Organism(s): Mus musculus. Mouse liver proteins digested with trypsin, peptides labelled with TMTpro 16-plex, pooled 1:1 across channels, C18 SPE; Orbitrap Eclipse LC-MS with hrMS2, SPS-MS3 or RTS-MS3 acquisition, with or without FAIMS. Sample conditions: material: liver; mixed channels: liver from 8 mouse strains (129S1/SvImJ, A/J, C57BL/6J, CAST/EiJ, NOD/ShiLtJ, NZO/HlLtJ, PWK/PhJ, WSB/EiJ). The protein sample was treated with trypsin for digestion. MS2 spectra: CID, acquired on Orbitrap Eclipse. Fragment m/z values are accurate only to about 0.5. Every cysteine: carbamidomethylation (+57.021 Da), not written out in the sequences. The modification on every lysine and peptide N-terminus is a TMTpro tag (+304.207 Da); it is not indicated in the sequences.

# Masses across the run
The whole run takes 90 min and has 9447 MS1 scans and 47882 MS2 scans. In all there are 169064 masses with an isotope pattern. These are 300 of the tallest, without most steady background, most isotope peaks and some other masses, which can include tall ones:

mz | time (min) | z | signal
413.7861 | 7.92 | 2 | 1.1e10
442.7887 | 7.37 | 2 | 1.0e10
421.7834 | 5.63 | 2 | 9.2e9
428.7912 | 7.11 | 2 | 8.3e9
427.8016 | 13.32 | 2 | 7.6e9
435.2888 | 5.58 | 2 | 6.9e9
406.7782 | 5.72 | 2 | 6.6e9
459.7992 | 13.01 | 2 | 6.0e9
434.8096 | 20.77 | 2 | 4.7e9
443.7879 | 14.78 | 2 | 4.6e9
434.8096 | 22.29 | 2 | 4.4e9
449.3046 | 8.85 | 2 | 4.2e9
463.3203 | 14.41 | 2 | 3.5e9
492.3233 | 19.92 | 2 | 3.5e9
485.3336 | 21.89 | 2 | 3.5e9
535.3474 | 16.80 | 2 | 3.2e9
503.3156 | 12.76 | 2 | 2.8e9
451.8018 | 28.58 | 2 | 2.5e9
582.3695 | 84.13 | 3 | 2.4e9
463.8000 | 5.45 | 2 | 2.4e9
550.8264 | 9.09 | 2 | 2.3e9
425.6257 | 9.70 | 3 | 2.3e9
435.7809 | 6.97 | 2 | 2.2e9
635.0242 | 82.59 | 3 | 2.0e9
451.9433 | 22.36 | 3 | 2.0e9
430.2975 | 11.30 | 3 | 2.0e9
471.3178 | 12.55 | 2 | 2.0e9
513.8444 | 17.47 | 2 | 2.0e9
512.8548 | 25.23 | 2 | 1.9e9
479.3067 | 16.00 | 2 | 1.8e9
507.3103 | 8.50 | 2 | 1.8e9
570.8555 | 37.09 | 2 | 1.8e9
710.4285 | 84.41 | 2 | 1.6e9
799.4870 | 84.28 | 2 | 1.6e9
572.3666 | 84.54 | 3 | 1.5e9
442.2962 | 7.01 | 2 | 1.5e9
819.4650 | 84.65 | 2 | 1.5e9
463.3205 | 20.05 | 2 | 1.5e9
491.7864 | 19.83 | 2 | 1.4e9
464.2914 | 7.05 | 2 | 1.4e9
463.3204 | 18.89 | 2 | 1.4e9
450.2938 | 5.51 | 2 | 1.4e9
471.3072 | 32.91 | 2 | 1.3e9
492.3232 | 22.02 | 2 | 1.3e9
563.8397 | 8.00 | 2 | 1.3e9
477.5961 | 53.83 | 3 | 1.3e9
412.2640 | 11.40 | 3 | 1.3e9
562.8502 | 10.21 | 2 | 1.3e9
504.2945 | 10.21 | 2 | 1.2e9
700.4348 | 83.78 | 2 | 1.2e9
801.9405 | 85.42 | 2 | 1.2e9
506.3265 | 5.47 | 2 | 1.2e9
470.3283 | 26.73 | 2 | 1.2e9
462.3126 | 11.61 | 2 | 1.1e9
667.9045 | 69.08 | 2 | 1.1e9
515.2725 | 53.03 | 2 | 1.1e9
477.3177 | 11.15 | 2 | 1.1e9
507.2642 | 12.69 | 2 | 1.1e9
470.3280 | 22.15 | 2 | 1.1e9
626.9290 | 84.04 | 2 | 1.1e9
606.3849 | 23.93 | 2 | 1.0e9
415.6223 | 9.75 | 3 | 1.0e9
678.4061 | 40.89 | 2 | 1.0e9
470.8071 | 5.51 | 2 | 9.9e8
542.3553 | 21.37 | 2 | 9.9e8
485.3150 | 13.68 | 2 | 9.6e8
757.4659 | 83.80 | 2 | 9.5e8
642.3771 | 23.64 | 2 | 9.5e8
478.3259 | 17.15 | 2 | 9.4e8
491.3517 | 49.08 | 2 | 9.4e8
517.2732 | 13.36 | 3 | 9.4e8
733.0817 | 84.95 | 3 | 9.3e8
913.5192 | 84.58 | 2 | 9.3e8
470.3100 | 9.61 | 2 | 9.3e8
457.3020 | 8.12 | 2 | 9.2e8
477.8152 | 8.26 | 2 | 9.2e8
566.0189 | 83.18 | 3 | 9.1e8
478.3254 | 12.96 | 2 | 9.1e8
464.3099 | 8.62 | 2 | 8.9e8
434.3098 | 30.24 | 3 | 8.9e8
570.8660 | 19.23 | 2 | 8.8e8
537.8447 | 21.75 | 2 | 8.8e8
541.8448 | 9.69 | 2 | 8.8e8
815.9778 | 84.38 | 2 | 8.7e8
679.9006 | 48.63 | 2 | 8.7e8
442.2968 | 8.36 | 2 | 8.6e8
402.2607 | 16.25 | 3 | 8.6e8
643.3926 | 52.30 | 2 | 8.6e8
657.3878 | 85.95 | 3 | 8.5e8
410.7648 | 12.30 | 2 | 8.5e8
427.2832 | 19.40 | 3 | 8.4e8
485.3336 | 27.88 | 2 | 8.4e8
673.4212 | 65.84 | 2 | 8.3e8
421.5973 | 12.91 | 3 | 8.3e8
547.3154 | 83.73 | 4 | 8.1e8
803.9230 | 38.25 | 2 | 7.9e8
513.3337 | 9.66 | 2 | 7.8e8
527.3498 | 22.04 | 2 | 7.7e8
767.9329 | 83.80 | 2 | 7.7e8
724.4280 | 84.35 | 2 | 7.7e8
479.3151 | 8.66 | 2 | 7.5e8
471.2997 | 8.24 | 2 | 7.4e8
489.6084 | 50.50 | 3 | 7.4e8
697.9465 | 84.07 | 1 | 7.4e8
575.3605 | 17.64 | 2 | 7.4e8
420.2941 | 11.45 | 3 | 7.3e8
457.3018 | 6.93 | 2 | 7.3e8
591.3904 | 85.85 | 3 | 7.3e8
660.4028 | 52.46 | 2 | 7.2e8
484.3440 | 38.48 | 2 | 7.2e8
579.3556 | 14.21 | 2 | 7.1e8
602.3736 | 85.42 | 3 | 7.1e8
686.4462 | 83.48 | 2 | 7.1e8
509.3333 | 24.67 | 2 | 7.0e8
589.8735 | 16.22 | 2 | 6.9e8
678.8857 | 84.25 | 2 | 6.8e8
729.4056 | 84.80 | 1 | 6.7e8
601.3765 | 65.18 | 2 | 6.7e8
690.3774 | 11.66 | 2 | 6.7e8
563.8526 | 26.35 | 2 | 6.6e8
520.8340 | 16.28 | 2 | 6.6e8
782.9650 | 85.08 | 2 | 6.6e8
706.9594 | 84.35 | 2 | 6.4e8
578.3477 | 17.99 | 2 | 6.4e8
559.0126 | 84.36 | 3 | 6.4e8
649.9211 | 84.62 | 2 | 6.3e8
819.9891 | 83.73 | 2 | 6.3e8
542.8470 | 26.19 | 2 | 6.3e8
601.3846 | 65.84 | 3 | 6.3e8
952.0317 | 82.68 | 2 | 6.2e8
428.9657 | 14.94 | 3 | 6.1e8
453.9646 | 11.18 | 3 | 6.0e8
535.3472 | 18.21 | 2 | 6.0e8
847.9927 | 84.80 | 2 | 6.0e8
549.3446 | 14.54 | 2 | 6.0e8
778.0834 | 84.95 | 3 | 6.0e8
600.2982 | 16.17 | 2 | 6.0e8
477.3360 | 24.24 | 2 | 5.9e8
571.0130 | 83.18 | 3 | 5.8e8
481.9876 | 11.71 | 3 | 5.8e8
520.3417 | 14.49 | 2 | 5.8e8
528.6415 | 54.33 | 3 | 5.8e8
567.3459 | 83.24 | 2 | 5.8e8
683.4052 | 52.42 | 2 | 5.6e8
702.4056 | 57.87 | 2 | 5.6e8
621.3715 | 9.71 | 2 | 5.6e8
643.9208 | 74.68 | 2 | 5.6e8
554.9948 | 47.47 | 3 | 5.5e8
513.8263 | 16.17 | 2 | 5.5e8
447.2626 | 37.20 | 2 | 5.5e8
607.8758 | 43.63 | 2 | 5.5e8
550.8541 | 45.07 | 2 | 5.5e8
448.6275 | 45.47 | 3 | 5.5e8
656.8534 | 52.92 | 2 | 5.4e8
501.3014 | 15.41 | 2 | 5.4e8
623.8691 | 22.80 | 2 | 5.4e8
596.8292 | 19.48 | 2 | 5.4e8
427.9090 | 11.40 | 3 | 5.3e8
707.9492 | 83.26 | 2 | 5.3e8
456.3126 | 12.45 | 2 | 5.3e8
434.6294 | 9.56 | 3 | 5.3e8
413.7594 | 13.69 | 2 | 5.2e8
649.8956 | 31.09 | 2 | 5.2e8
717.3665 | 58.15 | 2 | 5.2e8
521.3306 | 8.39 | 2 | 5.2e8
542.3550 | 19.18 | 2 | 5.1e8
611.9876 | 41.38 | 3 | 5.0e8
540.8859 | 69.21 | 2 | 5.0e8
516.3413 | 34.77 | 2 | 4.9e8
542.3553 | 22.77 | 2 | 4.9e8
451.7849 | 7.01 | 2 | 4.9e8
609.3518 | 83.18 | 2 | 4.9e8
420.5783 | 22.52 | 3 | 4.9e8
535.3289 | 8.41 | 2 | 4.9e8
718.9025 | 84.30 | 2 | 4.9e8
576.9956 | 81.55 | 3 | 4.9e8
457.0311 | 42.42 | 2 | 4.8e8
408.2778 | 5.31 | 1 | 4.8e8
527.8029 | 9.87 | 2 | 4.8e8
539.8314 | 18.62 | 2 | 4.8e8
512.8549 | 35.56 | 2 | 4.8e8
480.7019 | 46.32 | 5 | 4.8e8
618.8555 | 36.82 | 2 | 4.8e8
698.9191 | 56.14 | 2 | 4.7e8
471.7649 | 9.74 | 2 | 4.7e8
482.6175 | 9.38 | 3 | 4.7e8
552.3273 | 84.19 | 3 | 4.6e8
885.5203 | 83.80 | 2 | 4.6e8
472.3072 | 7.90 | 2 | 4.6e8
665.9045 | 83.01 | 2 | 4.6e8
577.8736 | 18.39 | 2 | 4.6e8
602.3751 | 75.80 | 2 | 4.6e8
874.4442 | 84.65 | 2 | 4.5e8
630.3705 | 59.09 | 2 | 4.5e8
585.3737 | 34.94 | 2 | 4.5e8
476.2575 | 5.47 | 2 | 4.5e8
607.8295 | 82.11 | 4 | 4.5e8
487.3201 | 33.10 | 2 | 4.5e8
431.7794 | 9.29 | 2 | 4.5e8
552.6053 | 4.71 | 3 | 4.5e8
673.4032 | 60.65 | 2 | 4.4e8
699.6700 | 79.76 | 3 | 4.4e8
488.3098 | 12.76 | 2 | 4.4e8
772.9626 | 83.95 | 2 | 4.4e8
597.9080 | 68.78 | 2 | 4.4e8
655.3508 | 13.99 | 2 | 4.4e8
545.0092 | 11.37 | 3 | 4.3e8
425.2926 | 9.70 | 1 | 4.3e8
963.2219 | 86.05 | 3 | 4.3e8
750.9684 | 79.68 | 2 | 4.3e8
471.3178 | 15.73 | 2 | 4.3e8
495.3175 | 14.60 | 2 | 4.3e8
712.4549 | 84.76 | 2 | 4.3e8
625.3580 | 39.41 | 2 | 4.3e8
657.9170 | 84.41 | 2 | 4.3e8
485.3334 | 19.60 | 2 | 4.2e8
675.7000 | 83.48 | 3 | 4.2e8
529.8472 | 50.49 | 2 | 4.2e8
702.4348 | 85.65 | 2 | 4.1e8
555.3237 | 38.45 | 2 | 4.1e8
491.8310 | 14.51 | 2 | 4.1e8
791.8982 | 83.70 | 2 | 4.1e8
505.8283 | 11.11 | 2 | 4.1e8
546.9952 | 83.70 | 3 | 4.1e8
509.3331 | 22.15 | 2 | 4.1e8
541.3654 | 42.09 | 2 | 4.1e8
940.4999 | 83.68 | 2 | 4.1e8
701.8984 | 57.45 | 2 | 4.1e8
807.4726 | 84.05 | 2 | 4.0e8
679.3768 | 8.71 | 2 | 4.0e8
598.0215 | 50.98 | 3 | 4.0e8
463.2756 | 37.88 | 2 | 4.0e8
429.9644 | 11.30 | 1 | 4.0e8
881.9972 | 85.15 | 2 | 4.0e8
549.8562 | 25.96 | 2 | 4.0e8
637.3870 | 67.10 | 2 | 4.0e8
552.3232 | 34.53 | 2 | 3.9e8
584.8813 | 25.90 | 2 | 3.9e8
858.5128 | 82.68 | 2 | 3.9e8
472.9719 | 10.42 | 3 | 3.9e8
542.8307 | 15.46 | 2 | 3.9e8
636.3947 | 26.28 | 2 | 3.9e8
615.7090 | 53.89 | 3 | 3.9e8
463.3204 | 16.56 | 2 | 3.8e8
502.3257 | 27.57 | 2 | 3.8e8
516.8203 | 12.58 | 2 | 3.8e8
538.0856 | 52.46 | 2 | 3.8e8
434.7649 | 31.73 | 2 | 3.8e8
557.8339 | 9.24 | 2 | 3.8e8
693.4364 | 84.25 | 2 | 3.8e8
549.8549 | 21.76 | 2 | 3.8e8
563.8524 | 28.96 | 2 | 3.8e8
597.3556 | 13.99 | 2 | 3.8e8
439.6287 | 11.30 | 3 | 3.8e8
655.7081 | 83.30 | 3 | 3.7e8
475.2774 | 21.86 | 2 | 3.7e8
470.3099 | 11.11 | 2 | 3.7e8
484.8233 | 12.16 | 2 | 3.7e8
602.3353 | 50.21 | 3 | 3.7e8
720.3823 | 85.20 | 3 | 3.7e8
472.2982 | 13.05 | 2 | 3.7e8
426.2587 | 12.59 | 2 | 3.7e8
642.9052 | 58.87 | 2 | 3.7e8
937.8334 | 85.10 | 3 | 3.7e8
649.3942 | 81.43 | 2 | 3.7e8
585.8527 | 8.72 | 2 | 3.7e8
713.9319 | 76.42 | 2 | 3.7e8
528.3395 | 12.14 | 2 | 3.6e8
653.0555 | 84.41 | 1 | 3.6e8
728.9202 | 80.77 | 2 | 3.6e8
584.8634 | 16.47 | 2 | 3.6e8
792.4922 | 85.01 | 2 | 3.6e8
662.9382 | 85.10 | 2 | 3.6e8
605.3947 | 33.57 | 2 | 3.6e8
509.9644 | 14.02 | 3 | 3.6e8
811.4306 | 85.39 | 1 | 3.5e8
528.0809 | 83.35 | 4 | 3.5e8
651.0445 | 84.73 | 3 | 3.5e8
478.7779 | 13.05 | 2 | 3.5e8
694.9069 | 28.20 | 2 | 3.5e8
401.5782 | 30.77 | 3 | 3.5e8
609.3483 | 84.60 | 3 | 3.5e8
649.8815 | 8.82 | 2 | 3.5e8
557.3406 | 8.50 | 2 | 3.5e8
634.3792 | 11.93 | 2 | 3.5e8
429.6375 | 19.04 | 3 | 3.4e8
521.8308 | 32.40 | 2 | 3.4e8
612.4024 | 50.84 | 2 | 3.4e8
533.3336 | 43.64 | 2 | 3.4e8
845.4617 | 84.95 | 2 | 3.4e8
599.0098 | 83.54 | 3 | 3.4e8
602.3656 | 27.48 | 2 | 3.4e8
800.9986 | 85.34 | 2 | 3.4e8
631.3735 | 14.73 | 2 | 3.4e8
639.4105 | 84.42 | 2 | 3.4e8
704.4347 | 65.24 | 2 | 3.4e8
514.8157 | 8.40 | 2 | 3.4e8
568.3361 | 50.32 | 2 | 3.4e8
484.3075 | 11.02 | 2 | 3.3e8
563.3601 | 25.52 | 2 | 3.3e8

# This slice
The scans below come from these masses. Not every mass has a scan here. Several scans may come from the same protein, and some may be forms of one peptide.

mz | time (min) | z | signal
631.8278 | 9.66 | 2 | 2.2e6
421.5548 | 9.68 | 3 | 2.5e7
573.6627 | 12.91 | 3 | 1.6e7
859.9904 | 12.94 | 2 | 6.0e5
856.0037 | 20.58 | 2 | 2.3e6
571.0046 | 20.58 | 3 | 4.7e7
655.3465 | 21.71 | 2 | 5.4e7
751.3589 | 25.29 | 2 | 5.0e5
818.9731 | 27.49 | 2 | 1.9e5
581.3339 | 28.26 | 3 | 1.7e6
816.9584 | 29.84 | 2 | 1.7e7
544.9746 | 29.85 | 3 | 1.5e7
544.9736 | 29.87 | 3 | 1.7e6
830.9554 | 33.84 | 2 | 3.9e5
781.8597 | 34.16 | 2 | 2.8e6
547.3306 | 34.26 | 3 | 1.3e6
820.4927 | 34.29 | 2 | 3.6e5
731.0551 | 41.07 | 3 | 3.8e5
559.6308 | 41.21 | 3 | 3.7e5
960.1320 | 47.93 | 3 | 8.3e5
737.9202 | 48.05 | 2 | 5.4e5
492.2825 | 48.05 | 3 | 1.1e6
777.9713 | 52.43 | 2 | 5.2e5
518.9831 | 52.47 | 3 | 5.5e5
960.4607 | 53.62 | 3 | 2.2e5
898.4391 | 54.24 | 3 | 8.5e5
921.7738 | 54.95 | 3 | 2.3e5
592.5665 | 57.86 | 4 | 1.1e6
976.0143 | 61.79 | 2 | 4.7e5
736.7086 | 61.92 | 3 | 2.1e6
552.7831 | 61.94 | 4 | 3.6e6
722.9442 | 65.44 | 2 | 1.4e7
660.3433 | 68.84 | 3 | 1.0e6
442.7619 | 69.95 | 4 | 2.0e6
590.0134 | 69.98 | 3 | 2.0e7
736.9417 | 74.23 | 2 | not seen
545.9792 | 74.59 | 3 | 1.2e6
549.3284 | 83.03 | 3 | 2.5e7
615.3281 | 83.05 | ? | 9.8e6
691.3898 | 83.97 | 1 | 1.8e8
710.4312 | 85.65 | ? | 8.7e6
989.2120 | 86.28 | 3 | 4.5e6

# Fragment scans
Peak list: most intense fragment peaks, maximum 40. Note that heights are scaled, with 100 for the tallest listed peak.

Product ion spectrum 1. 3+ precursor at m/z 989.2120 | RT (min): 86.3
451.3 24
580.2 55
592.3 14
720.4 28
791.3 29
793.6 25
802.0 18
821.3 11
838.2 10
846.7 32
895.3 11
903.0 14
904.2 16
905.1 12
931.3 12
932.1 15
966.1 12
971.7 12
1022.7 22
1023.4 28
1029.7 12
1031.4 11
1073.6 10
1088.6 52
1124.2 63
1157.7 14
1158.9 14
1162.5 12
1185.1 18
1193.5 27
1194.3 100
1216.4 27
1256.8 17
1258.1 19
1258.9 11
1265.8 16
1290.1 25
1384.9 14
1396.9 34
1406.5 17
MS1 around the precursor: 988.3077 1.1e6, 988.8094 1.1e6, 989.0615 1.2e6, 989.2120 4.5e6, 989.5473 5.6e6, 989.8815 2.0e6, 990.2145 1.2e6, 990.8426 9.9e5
Plausible peptides:
#1 VVELLADIVQNSS[Formyl]LEDSQIEK (25%)
#2 VVELLADIVQNS[Formyl]SLEDSQIEK (10%)
Positional isomers that this scan does not fully resolve.
Source protein: Cytochrome b-c1 complex subunit 1, mitochondrial (Uqcrc1, Q9CZ13), if the peptide is right
Peak annotations for the leading candidate: y1+ = 451.3, y2+ = 580.2, y4+ = 821.3, y6+ = 1023.4, y8+ = 1265.8, y11++ = 791.3, b8+ = 1157.7, b9+ = 1256.8, b10+ = 1384.9, b12++ = 793.6, b16++ = 1029.7, b19++ = 1193.5, b20++ = 1258.1, y12-H2O++ = 846.7

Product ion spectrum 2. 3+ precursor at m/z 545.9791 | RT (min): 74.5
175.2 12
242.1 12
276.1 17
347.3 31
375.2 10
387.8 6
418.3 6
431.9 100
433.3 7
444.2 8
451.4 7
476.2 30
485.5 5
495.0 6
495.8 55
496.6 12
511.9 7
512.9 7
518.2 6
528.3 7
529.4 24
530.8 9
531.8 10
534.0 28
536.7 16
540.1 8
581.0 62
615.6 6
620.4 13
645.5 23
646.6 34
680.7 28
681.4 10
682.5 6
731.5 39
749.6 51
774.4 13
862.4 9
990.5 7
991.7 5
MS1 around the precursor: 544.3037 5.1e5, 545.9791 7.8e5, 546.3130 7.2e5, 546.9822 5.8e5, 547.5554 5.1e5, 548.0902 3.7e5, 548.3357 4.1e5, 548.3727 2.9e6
Plausible peptides:
#1 TTIELQVAEATR (99%)
Source protein: Polymeric immunoglobulin receptor (Pigr, O70570)
Peak annotations: y1+ = 175.2, y2+ = 276.1, y3+ = 347.3, y4+ = 476.2, y6+ = 646.6, y7+ = 774.4, y7++ = 387.8, y8++ = 444.2, b3+ = 620.4, b4+ = 749.6, b4++ = 375.2, b5+ = 862.4, b5++ = 431.9, b6+ = 990.5, b6++ = 495.8, b8++ = 581.0, b9++ = 645.5, b10++ = 680.7, b11++ = 731.5, y5-H2O+ = 529.4, precursor-H2O+++ = 540.1, b6+ 13C = 991.7

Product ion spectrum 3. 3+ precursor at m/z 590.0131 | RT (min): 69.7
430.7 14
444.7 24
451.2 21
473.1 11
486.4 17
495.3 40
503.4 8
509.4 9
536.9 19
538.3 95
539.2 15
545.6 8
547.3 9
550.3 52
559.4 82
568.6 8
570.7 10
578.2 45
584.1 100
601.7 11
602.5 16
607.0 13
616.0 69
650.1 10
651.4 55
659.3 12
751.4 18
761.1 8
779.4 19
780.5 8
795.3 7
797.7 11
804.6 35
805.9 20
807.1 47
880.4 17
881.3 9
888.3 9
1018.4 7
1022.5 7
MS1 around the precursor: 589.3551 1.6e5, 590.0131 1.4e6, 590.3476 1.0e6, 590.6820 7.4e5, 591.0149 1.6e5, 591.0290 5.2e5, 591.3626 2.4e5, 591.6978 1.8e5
Plausible peptides:
#1 LEGFHTQISK (99%)
Source protein: Proteasome activator complex subunit 1 (Psme1, P97371)
Peak annotations: y1+ = 451.2, y2+ = 538.3, y3+ = 651.4, y4+ = 779.4, y5+ = 880.4, y6++ = 509.4, b2+ = 547.3, b4+ = 751.4, b5++ = 444.7, b6++ = 495.3, b7++ = 559.4, b8++ = 616.0, b9++ = 659.3, b6-H2O++ = 486.4, b7-H2O++ = 550.3, b8-H2O++ = 607.0, precursor-H2O+++ = 584.1, y2+ 13C = 539.2, y4+ 13C = 780.5, y5+ 13C = 881.3

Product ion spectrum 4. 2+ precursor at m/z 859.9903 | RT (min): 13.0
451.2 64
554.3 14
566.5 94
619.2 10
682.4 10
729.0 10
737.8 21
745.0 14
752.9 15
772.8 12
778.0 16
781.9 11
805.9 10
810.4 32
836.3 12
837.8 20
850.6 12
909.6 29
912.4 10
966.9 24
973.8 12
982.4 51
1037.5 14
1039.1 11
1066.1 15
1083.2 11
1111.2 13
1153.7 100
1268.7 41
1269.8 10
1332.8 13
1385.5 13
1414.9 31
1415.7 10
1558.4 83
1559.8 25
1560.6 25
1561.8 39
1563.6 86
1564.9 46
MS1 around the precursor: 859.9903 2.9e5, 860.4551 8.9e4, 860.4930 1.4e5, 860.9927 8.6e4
Plausible peptides:
#1 KGDEDDK (85%)
Source protein: Proteasome activator complex subunit 1 (Psme1, P97371)
Peak annotations: y1+ = 451.2, y2+ = 566.5, y4+ = 810.4, y6+ = 982.4, b1+ = 737.8, b3+ = 909.6, b5+ = 1153.7, b6+ = 1268.7, b6+ 13C = 1269.8

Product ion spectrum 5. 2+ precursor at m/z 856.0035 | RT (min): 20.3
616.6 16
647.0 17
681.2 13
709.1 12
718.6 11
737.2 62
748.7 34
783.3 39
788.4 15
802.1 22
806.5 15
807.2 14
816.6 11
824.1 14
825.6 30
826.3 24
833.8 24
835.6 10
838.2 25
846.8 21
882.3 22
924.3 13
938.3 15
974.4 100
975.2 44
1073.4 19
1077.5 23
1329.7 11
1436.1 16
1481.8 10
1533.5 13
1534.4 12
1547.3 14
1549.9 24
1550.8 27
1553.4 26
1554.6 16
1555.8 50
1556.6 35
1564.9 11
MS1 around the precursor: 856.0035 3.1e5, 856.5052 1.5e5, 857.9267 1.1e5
Plausible peptides:
#1 KPETLGSNTR (90%)
Source protein: UDP-glucuronosyltransferase (Ugt2b34, Q8K154)
Peak annotations: y6+ = 647.0, y7+ = 748.7, y9+ = 974.4, b1+ = 737.2, b8++ = 718.6, b2-H2O+ = 816.6, a2+ = 806.5, precursor-H2O++ = 846.8

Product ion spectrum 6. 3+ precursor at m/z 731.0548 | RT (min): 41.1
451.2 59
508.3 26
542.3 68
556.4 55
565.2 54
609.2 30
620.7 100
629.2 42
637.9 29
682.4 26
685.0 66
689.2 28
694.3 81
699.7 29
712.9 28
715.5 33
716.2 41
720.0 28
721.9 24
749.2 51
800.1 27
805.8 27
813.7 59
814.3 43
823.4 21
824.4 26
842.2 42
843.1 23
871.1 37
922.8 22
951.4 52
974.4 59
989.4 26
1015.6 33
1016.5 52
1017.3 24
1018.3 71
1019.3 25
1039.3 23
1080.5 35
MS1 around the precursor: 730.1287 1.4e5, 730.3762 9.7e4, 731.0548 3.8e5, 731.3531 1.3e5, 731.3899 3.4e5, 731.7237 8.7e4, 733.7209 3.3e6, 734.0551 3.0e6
Plausible peptides:
#1 GVEVT[Formyl]VGHEQEEGGK (85%)
Source protein: Glutamine amidotransferase-like class 1 domain-containing protein 3, mitochondrial (Gatd3, Q9D172)
Peak annotations: y1+ = 451.2, y2+ = 508.3, y3+ = 565.2, y4+ = 694.3, y5+ = 823.4, y6+ = 951.4, y7+ = 1080.5, y8++ = 609.2, y9++ = 637.9, b4+ = 689.2, b7+ = 974.4, b8++ = 556.4, b9++ = 620.7, b10++ = 685.0, b11++ = 749.2, b12++ = 813.7, b13++ = 842.2, b14++ = 871.1

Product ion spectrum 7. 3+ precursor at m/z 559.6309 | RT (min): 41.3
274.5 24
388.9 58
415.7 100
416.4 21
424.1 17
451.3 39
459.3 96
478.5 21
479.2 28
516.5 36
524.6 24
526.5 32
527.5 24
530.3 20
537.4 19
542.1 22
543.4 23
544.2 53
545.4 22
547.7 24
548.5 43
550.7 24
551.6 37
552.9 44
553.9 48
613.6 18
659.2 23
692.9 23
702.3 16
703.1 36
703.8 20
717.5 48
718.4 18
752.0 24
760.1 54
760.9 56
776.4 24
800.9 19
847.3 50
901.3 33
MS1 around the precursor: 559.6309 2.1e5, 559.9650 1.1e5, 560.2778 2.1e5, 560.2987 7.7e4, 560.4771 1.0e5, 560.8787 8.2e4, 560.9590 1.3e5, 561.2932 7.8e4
Plausible peptides:
#1 SPEVLSGGEDGAVR (90%)
Source protein: THO complex subunit 6 homolog (Thoc6, Q5U4D9)
Peak annotations: y8+ = 760.1, y9+ = 847.3, y9++ = 424.1, y11++ = 530.3, b4+ = 717.5, b8++ = 516.5, b12++ = 702.3, b13++ = 752.0, precursor-H2O+++ = 553.9, b4+ 13C = 718.4

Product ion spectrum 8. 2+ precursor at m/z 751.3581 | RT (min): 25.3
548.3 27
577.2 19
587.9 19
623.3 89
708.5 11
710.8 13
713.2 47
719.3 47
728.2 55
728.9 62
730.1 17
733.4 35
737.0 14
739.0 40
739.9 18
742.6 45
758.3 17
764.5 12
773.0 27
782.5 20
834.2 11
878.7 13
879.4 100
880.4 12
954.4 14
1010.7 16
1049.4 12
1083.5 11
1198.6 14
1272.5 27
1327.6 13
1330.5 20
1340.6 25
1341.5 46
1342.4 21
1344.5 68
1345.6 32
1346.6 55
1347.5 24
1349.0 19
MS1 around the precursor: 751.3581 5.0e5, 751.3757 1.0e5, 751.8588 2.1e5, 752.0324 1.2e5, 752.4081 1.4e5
Plausible peptides:
#1 GGESEDFSS[Formyl]VR (45%)
#2 GGESEDFS[Formyl]SVR (45%)
Positional isomers that this scan does not fully resolve.
Source protein: Acyl-CoA-binding domain-containing protein 5 (Acbd5, Q5XG73)
Peak annotations for the leading candidate: y5+ = 623.3, y8+ = 954.4, y9+ = 1083.5, b3+ = 548.3, b5+ = 764.5, b6+ = 879.4, b10+ = 1327.6, precursor-H2O++ = 742.6, b6+ 13C = 880.4

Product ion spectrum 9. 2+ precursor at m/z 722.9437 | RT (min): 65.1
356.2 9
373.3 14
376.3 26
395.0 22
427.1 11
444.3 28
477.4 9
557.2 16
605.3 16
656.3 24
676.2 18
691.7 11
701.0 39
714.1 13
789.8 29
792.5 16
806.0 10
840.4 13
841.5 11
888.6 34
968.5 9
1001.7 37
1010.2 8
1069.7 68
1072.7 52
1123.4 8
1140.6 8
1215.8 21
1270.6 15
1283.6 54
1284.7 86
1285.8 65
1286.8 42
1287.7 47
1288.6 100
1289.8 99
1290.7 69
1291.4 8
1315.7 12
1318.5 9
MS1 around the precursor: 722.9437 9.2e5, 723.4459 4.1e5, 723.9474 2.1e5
Plausible peptides:
#1 ATQALVLAPTR (99%)
Source protein: Eukaryotic initiation factor 4A-I (Eif4a1, P60843)
Peak annotations: y3+ = 373.3, y4+ = 444.3, y5+ = 557.2, y6+ = 656.3, y8+ = 840.4, y9+ = 968.5, y10+ = 1069.7, b1+ = 376.3, b2+ = 477.4, b3+ = 605.3, b4+ = 676.2, b6+ = 888.6, b7+ = 1001.7, b8+ = 1072.7, b10+ = 1270.6, y3-NH3+ = 356.2, y4-NH3+ = 427.1, precursor-H2O++ = 714.1

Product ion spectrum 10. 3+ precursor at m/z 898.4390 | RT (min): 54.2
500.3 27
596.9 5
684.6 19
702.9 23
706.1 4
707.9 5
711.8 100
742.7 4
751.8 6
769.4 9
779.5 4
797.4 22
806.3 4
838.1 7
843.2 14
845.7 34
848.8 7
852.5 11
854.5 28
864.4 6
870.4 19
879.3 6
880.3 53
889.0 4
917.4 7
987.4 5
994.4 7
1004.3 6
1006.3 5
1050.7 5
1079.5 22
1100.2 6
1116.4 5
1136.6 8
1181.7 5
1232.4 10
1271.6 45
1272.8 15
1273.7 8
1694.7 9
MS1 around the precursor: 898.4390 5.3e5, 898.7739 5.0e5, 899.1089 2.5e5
Plausible peptides:
#1 GTHNGNNPPTQPGLSPNGLNSGQM (90%)
Source protein: Hepatic sodium/bile acid cotransporter (Slc10a1, O08705)
Peak annotations: y7+ = 706.1, y9+ = 917.4, y10+ = 1004.3, y13+ = 1271.6, y17+ = 1694.7, y22++ = 1116.4, b7++ = 500.3, b11++ = 711.8, b14++ = 845.7, b15++ = 889.0, b17++ = 994.4, b20++ = 1136.6, b23++ = 1272.8, y10-NH3+ = 987.4, b11-H2O++ = 702.9, b15-H2O++ or b15-NH3++ = 880.3, b19++ or b8-NH3+ = 1079.5

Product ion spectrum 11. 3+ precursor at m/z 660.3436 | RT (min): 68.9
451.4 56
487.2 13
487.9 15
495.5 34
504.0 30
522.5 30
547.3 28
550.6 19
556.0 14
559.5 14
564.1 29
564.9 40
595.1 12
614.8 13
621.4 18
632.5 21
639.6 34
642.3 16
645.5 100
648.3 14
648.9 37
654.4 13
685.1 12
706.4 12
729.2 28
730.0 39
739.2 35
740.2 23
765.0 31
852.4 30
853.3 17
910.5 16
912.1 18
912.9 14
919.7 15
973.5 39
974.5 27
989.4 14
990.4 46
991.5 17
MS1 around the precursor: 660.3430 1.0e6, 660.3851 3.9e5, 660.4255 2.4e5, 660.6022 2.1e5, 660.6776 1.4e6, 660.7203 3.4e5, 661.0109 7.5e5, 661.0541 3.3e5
Plausible peptides: none found

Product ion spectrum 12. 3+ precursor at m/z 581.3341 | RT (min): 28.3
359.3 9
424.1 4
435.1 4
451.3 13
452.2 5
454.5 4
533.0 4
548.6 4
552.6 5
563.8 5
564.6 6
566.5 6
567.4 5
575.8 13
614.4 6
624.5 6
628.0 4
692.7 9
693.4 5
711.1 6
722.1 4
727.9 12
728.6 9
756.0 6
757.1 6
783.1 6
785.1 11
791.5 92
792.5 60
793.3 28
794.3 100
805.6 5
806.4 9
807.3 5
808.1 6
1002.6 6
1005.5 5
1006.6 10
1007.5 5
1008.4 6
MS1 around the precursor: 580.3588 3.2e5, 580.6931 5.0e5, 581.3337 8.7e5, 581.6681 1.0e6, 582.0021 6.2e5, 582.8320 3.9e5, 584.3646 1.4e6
Plausible peptides:
#1 KGNSMQEALR (99%)
Source protein: Ketohexokinase (Khk, P97328)
Peak annotations: y3+ = 359.3, y9+ = 1005.5, b2+ = 794.3, b5++ = 563.8, b6++ = 628.0, b7++ = 692.7, b8++ = 727.9

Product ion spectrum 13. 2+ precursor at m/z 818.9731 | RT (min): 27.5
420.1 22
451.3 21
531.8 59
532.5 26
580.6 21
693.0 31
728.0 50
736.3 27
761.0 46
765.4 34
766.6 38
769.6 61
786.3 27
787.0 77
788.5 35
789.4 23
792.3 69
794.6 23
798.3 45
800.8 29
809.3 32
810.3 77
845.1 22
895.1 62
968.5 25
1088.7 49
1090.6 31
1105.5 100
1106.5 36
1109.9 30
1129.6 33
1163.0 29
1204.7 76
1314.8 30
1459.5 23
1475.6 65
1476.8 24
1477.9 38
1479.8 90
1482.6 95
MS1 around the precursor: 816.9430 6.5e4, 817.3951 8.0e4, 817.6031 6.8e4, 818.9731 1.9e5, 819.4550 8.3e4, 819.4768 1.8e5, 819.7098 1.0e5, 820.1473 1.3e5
Plausible peptides:
#1 QVHGFAANGK (99%)
Source protein: Iodotyrosine deiodinase 1 (Iyd, Q9DCX8)
Peak annotations: y1+ = 451.3, y7+ = 968.5, y8+ = 1105.5, y9+ = 1204.7, b8+ = 1129.6, precursor-H2O++ = 810.3, y8+ 13C = 1106.5

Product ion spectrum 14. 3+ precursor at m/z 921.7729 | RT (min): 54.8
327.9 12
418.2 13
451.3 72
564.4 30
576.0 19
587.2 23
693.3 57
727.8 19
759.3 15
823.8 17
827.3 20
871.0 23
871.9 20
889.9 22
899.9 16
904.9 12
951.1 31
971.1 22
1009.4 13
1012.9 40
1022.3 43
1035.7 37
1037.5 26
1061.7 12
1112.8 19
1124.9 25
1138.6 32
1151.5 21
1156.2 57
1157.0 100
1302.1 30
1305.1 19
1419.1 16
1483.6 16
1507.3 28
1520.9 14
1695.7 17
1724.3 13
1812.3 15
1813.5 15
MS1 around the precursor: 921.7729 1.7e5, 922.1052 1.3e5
Plausible peptides:
#1 AESSDSGAESEEEEAQEELK picked at isotope +1 (85%)
#2 AESSDSGAESEEEEAQ[Deamidated]EELK (5%)
The 1 Da shift has two readings: isotope or deamidation.
Source protein: Acyl-CoA-binding domain-containing protein 5 (Acbd5, Q5XG73)
Peak annotations for the leading candidate: y1+ = 451.3, y2+ = 564.4, y3+ = 693.3, y7++ = 576.0, b8+ = 1009.4, b9+ = 1138.6, b12+ = 1483.6, b16++ = 971.1, b17++ = 1035.7, b19++ = 1156.2

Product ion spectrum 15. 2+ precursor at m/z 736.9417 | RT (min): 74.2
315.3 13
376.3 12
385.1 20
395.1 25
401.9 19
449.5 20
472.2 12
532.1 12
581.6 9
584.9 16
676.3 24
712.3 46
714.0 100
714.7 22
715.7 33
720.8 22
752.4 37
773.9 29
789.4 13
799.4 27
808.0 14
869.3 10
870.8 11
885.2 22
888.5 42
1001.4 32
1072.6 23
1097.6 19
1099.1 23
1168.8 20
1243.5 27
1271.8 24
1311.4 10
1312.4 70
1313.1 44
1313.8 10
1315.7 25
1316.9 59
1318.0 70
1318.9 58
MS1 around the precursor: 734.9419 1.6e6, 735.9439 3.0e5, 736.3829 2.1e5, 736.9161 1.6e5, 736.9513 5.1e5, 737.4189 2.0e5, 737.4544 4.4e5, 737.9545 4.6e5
Plausible peptides:
#1 ATQALVLAPT[Formyl]R (40%)
Source protein: Eukaryotic initiation factor 4A-I (Eif4a1, P60843), if the peptide is right
Peak annotations: y4+ = 472.2, y10+ = 1097.6, b1+ = 376.3, b4+ = 676.3, b5+ = 789.4, b6+ = 888.5, b7+ = 1001.4, b8+ = 1072.6

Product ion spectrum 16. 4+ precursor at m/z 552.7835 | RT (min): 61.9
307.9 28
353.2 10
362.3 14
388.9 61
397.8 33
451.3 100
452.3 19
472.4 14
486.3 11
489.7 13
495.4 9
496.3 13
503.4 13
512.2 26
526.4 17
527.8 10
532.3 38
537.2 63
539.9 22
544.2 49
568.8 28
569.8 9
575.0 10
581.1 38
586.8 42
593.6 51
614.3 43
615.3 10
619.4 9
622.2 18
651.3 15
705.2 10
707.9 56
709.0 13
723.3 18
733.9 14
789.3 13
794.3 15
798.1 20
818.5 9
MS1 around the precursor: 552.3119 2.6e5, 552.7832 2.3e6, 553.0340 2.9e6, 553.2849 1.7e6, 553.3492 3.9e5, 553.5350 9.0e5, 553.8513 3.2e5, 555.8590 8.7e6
Plausible peptides:
#1 MDATANDITNDQYK (99%)
Source protein: Protein disulfide-isomerase A4 (Pdia4, P08003)
Peak annotations: y1+ = 451.3, y2+ = 614.3, y5++ = 486.3, y7++ = 593.6, y8++ = 651.3, y9++ = 707.9, b3+ = 622.2, b4+ = 723.3, b5+ = 794.3, b7++ = 512.2, b8++ = 568.8, b9++ = 619.4, b11++ = 733.9, b12++ = 798.1, b4-H2O+ = 705.2, y1+ 13C = 452.3, y2+ 13C = 615.3

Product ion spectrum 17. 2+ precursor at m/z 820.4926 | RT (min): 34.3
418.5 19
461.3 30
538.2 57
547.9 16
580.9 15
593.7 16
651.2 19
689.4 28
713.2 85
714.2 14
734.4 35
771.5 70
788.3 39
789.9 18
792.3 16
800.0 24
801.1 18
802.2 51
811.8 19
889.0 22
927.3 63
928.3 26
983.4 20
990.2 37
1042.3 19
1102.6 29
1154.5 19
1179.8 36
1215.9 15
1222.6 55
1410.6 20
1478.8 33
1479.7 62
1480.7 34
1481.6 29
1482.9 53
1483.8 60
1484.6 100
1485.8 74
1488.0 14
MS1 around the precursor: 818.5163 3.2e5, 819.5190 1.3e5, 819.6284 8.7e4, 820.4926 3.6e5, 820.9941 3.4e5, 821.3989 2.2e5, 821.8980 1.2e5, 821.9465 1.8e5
Plausible peptides:
#1 RHDYLLSK (98%)
Source protein: Tryptophan 2,3-dioxygenase (Tdo2, P48776)
Peak annotations: y2+ = 538.2, y3+ = 651.2, y5+ = 927.3, y6+ = 1042.3, y7+ = 1179.8, b1+ = 461.3, b3+ = 713.2, b6+ = 1102.6, precursor-H2O++ = 811.8, b3+ 13C = 714.2, y5+ 13C = 928.3

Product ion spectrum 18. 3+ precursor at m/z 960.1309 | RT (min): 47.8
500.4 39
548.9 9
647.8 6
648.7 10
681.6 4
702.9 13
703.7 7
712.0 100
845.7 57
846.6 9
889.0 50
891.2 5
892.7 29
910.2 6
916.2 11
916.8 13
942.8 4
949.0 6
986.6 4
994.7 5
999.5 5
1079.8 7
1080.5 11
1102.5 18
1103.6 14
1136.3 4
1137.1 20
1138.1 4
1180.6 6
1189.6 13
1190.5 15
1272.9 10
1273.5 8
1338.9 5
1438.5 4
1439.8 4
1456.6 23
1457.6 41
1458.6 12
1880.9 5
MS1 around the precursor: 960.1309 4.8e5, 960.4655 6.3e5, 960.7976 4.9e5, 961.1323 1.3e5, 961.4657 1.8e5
Against scan 10, the neutral mass is about 185.08 Da heavier. Shared peaks include that scan's b7++, b11++, b14++, b15++, b17++ and b23++. Moved by the same mass: scan 10's y7+ to 891.2 (y9+ here), y9+ to 1102.5 (y11+ here), y10+ to 1189.6 (y12+ here), y13+ to 1456.6 (y15+ here).
Plausible peptides:
#1 GTHNGNNPPTQPGLSPNGLNSGQMAN (90%)
Source protein: Hepatic sodium/bile acid cotransporter (Slc10a1, O08705)
Peak annotations: y9+ = 891.2, y11+ = 1102.5, y12+ = 1189.6, y15+ = 1456.6, b7+ = 999.5, b7++ = 500.4, b8++ = 548.9, b10++ = 647.8, b11++ = 712.0, b14++ = 845.7, b15++ = 889.0, b17++ = 994.7, b19++ = 1079.8, b21++ = 1180.6, b23++ = 1272.9, y15-NH3+ = 1439.8, b11-H2O++ = 702.9, y11+ 13C = 1103.6

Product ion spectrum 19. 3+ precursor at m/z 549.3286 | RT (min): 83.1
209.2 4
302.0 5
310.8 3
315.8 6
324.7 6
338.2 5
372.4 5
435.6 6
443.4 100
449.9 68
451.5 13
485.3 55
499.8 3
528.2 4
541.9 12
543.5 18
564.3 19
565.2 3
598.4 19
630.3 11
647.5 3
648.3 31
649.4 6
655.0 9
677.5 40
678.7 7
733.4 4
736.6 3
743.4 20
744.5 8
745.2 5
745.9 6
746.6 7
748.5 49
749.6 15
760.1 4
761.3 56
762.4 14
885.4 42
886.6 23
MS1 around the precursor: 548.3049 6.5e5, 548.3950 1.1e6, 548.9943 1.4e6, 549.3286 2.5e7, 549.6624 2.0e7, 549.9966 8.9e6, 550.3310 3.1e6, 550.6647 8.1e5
Plausible peptides:
#1 AGNTIHAILLYR (99%)
Source protein: Carnitine O-palmitoyltransferase 1, liver isoform (Cpt1a, P97742)
Peak annotations: y2+ = 338.2, y3+ = 451.5, y4+ = 564.3, y5+ = 677.5, y6+ = 748.5, y7+ = 885.4, y7++ = 443.4, y8++ = 499.8, b4+ = 648.3, b5+ = 761.3, b6++ = 449.9, b7++ = 485.3, b8++ = 541.9, b10++ = 655.0, b11++ = 736.6, b4-H2O+ = 630.3, b5-H2O+ = 743.4, a5+ = 733.4, b9++ or y10-H2O++ = 598.4, precursor-H2O+++ = 543.5, y4+ 13C = 565.2, b4+ 13C = 649.4, b5-H2O+ 13C = 744.5, y6+ 13C = 749.6, b5+ 13C = 762.4, y7+ 13C = 886.6

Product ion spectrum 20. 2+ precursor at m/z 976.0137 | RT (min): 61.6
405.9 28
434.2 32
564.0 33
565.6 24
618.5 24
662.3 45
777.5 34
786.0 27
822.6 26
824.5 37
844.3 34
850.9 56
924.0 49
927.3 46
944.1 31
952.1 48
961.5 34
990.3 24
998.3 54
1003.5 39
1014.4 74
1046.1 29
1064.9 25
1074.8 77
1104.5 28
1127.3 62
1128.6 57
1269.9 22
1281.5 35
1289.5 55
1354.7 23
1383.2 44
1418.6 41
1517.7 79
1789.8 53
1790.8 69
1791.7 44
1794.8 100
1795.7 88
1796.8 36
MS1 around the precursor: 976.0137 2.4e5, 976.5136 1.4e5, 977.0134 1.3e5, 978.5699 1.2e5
Plausible peptides:
#1 EVESIGAHLNAYSTR (90%)
Source protein: Cytochrome b-c1 complex subunit 1, mitochondrial (Uqcrc1, Q9CZ13)
Peak annotations: y7+ = 824.5, y8+ = 961.5, y12+ = 1289.5, y13+ = 1418.6, y14+ = 1517.7, b1+ = 434.2, b3+ = 662.3, b7+ = 990.3, b8+ = 1127.3, b10+ = 1354.7, b5-H2O+ = 844.3, b12-H2O++ = 786.0, a1+ = 405.9

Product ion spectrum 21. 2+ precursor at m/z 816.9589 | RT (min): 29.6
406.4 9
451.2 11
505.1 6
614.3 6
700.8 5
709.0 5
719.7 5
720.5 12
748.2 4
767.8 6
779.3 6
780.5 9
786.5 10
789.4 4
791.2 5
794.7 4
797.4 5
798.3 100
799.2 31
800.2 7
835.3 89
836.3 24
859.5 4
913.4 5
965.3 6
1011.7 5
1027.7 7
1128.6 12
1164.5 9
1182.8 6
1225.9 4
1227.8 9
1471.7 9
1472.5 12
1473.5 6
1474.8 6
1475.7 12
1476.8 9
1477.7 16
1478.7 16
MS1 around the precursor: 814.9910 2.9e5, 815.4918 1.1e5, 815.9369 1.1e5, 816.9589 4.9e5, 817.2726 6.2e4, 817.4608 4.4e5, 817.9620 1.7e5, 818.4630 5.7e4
Plausible peptides:
#1 TVTNDPSYK (99%)
Source protein: UDP-glucuronosyltransferase (Ugt2b34, Q8K154)
Peak annotations: y1+ = 451.2, y4+ = 798.3, y5+ = 913.4, y6+ = 1027.7, y7+ = 1128.6, y8+ = 1227.8, b1+ = 406.4, b4+ = 720.5, b5+ = 835.3, b8+ = 1182.8, y4-H2O+ = 780.5, b8-H2O+ = 1164.5, y4+ 13C = 799.2, b5+ 13C = 836.3

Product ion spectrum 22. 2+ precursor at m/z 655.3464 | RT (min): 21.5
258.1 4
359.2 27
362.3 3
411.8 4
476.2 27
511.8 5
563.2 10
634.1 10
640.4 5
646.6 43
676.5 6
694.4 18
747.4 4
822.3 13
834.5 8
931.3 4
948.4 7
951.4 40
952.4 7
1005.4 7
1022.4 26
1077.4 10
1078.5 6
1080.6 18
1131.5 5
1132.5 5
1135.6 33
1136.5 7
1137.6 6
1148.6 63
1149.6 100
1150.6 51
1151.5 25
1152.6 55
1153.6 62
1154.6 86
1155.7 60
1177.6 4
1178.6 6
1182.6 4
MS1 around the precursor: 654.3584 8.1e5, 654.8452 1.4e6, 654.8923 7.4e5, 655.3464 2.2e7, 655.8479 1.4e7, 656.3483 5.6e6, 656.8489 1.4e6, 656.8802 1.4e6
Plausible peptides:
#1 GNSMQEALR (99%)
Source protein: Ketohexokinase (Khk, P97328)
Peak annotations: y3+ = 359.2, y6+ = 747.4, y7+ = 834.5, y8+ = 948.4, b1+ = 362.3, b2+ = 476.2, b3+ = 563.2, b4+ = 694.4, b5+ = 822.3, b6+ = 951.4, b7+ = 1022.4, b8+ = 1135.6, y8-NH3+ = 931.3, b7-NH3+ = 1005.4, precursor-H2O++ = 646.6, b6+ 13C = 952.4, b8+ 13C = 1136.5

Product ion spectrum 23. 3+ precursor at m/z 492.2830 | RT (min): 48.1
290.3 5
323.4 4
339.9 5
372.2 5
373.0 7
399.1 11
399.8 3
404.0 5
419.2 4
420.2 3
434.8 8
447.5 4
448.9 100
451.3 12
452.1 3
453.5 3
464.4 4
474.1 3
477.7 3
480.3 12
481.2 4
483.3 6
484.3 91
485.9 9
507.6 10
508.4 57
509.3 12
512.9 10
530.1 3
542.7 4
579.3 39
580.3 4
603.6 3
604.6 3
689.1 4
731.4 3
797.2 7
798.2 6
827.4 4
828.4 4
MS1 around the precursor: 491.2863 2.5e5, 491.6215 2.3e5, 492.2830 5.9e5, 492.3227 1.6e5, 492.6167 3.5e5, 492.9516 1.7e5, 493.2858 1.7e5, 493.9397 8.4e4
Plausible peptides:
#1 FGCQVAGK (99%)
Source protein: Ketohexokinase (Khk, P97328)
Peak annotations: y1+ = 451.3, y2+ = 508.4, y3+ = 579.3, y4++ = 339.9, b4++ = 399.1, b5++ = 448.9, y3+ 13C = 580.3

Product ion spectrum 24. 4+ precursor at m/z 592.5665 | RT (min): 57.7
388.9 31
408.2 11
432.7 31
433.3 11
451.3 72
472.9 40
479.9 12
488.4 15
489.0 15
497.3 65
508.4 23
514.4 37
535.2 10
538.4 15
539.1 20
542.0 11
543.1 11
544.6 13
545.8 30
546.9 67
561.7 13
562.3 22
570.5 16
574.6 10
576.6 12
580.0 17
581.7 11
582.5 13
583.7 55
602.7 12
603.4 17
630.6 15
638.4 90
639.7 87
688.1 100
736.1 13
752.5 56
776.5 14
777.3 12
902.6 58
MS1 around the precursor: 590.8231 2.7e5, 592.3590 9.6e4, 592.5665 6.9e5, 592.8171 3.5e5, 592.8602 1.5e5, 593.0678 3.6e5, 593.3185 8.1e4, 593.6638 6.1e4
Plausible peptides:
#1 TESNQEVANPEHYIK (99%)
Source protein: Eukaryotic translation initiation factor 4E (Eif4e, P63073)
Peak annotations: y1+ = 451.3, y6++ = 545.8, y7++ = 602.7, y8++ = 638.4, b2+ = 535.2, b7++ = 546.9, b8++ = 582.5, b9++ = 639.7, b13++ = 902.6, y5++ or b6++ = 497.3, y9++ or b10++ = 688.1, y10++ or b11++ = 752.5

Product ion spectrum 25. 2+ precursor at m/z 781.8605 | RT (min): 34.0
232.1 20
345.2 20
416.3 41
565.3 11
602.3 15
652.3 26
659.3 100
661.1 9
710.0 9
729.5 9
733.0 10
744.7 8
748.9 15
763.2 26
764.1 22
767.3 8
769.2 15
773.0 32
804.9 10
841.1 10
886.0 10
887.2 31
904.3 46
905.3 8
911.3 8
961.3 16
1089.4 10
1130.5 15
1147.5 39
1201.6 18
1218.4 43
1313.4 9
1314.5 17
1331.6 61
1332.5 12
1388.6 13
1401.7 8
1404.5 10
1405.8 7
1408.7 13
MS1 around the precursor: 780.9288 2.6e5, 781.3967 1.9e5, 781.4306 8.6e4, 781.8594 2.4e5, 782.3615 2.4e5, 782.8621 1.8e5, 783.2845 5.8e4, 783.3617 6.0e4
Plausible peptides: no peptide assigned

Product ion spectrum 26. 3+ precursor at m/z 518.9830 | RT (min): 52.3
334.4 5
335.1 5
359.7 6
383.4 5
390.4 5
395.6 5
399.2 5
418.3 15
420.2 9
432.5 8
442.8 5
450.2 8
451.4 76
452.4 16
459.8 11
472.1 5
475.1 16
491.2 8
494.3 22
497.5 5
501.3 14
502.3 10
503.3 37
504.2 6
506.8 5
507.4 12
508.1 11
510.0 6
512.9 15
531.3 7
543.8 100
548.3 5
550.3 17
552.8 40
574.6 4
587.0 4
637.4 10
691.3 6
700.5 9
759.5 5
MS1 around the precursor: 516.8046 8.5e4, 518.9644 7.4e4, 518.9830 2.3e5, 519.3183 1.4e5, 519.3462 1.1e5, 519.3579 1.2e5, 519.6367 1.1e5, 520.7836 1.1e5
Plausible peptides:
#1 VSAEVQSVK (85%)
#2 LLCNIWK (10%)
The evidence is split between these peptides.
Source protein: Macrophage scavenger receptor types I and II (Msr1, P30204)
Peak annotations for the leading candidate: y1+ = 451.4, y2+ = 550.3, y3+ = 637.4, y4++ = 383.4, y6++ = 497.5, b2+ = 491.2, b4+ = 691.3, b6++ = 459.8, b7++ = 503.3, b8++ = 552.8, b7-H2O++ = 494.3, b8-H2O++ = 543.8, y1+ 13C = 452.4

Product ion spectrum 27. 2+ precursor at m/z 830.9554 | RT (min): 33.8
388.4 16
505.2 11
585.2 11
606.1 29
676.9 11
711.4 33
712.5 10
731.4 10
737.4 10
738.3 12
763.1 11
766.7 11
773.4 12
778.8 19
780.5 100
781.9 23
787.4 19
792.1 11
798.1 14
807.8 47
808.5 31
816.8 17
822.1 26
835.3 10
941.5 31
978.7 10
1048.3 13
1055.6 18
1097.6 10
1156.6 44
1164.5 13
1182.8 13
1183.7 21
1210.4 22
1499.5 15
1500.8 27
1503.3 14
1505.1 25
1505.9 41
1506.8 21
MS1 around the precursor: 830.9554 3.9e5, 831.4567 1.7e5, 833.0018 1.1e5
Against scan 21, the neutral mass is about 27.99 Da heavier. The peaks in common include scan 21's b5+. Shifted by that mass: that scan's b8+ to 1210.4, y5+ to 941.5, y6+ to 1055.6, y7+ to 1156.6.
Plausible peptides:
#1 TVTNDPS[Formyl]YK (85%)
Source protein: UDP-glucuronosyltransferase (Ugt2b34, Q8K154)
Peak annotations: y5+ = 941.5, y6+ = 1055.6, y7+ = 1156.6, b2+ = 505.2, b3+ = 606.1, b5+ = 835.3, b8+ = 1210.4, y3-H2O+ = 711.4, precursor-H2O++ = 822.1, y3-H2O+ 13C = 712.5

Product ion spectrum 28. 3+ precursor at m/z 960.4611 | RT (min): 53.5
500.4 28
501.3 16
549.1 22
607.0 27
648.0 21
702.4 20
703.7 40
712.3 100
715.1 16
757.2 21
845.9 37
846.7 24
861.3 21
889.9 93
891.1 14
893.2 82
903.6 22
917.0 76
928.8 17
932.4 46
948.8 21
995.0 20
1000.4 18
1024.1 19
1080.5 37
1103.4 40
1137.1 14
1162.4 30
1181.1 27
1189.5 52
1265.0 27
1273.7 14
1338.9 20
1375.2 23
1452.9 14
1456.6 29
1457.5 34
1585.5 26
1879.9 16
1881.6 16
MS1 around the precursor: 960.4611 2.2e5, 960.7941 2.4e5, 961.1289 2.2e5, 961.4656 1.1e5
Compared with scan 18, this peptide measures about 0.99 Da heavier. Shared peaks include that scan's b8++, b11++, b14++, b17++, y12+ and y15+.
Plausible peptides:
#1 GTHN[Deamidated]GNNPPTQPGLSPNGLNSGQMAN (65%)
#2 GTHNGN[Deamidated]NPPTQPGLSPNGLNSGQMAN (10%)
#3 GTHNGNN[Deamidated]PPTQPGLSPNGLNSGQMAN (10%)
Positional isomers that this scan does not fully resolve.
Source protein: Hepatic sodium/bile acid cotransporter (Slc10a1, O08705), if the peptide is right
Peak annotations for the leading candidate: y6+ = 607.0, y12+ = 1189.5, y15+ = 1456.6, y19+ = 1879.9, b4+ = 715.1, b7+ = 1000.4, b8++ = 549.1, b11++ = 712.3, b14++ = 845.9, b15++ = 889.9, b17++ = 995.0, b20++ = 1137.1, b24++ = 1338.9, b19++ or b8-NH3+ = 1080.5

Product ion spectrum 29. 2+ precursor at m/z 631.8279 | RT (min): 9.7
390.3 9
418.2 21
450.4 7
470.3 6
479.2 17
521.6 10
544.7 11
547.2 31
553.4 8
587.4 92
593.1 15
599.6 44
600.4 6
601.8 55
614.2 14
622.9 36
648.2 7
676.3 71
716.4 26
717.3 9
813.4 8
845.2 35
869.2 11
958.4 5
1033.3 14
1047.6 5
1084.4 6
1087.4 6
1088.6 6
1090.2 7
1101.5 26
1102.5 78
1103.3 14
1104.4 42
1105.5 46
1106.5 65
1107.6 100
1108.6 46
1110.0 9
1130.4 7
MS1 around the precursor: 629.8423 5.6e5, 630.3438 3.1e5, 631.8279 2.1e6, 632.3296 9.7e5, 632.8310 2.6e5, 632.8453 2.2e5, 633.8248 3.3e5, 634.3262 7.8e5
Plausible peptides:
#1 IEEHGSMR (99%)
Source protein: Major urinary protein 20 (Mup20, Q5FW60) (or a close relative)
Peak annotations: y4+ = 450.4, y5+ = 587.4, y6+ = 716.4, y7+ = 845.2, b1+ = 418.2, b2+ = 547.2, b3+ = 676.3, b4+ = 813.4, b6++ = 479.2, b7+ = 1088.6, b7++ = 544.7, a1+ = 390.3, a3+ = 648.2, precursor-H2O++ = 622.9, y6+ 13C = 717.3

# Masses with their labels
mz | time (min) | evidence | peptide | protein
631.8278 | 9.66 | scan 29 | IEEHGSMR | Mup20 (or a close relative)
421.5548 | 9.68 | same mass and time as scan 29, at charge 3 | IEEHGSMR | Mup20 (or a close relative)
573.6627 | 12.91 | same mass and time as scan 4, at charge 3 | KGDEDDK | Psme1
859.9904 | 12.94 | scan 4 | KGDEDDK | Psme1
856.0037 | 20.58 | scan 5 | KPETLGSNTR | Ugt2b34
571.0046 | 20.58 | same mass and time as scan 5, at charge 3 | KPETLGSNTR | Ugt2b34
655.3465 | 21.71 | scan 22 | GNSMQEALR | Khk
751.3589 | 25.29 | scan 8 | GGESEDFSS[Formyl]VR (site uncertain) | Acbd5
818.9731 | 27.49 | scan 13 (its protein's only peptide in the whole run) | QVHGFAANGK | Iyd (rests on one peptide)
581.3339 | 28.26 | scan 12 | KGNSMQEALR | Khk
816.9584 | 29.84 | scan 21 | TVTNDPSYK | Ugt2b34
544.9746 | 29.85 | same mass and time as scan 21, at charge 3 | TVTNDPSYK | Ugt2b34
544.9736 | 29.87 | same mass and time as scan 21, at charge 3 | TVTNDPSYK | Ugt2b34
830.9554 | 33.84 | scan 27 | TVTNDPS[Formyl]YK | Ugt2b34
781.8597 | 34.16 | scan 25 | unlabelled | -
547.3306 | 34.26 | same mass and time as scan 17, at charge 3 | RHDYLLSK | Tdo2
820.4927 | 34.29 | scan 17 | RHDYLLSK | Tdo2
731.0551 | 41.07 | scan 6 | GVEVT[Formyl]VGHEQEEGGK | Gatd3
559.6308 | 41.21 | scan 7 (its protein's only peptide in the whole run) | SPEVLSGGEDGAVR | Thoc6 (rests on one peptide)
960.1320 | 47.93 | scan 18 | GTHNGNNPPTQPGLSPNGLNSGQMAN | Slc10a1
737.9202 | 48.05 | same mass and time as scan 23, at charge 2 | FGCQVAGK | Khk
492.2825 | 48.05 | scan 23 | FGCQVAGK | Khk
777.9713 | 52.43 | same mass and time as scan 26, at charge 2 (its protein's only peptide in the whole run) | VSAEVQSVK | Msr1 (rests on one peptide)
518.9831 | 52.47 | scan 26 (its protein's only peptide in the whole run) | VSAEVQSVK | Msr1 (rests on one peptide)
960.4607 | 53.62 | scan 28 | GTHN[Deamidated]GNNPPTQPGLSPNGLNSGQMAN (uncertain) | Slc10a1, if the peptide is right
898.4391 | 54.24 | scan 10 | GTHNGNNPPTQPGLSPNGLNSGQM | Slc10a1
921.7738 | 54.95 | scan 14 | AESSDSGAESEEEEAQEELK picked at isotope +1 | Acbd5
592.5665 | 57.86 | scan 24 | TESNQEVANPEHYIK | Eif4e
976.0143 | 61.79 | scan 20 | EVESIGAHLNAYSTR | Uqcrc1
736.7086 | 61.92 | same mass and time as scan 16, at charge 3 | MDATANDITNDQYK | Pdia4
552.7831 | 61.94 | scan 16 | MDATANDITNDQYK | Pdia4
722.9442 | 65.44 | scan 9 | ATQALVLAPTR | Eif4a1
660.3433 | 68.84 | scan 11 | unlabelled | -
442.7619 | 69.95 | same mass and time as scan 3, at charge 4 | LEGFHTQISK | Psme1
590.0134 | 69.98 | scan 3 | LEGFHTQISK | Psme1
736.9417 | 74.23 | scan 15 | ATQALVLAPT[Formyl]R (only a guess) | Eif4a1, if the peptide is right
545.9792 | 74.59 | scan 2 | TTIELQVAEATR | Pigr
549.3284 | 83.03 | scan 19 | AGNTIHAILLYR | Cpt1a
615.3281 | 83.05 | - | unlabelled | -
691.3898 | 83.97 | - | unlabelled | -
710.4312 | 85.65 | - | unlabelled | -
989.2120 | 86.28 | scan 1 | VVELLADIVQNSS[Formyl]LEDSQIEK (only a guess) | Uqcrc1, if the peptide is right

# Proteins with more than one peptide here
- Scans 3 and 4: 2 peptides of Proteasome activator complex subunit 1 (Psme1, P97371). These scans cover residues 91-97 and 167-176 of its 249 residues.
- Scans 5, 21 and 27: 2 peptides of UDP-glucuronosyltransferase (Ugt2b34, Q8K154). These scans cover residues 346-355 and 434-442 of its 532 residues.
- Scans 8 and 14: 2 peptides of Acyl-CoA-binding domain-containing protein 5 (Acbd5, Q5XG73). These scans cover residues 182-201 and 374-384 of its 508 residues.
- Scans 10 and 18: 2 peptides of Hepatic sodium/bile acid cotransporter (Slc10a1, O08705). These scans cover residues 337-362 of its 362 residues. Scan 28 may belong here too.
- Scans 12, 22 and 23: 3 peptides of Ketohexokinase (Khk, P97328). These scans cover residues 270-287 of its 298 residues.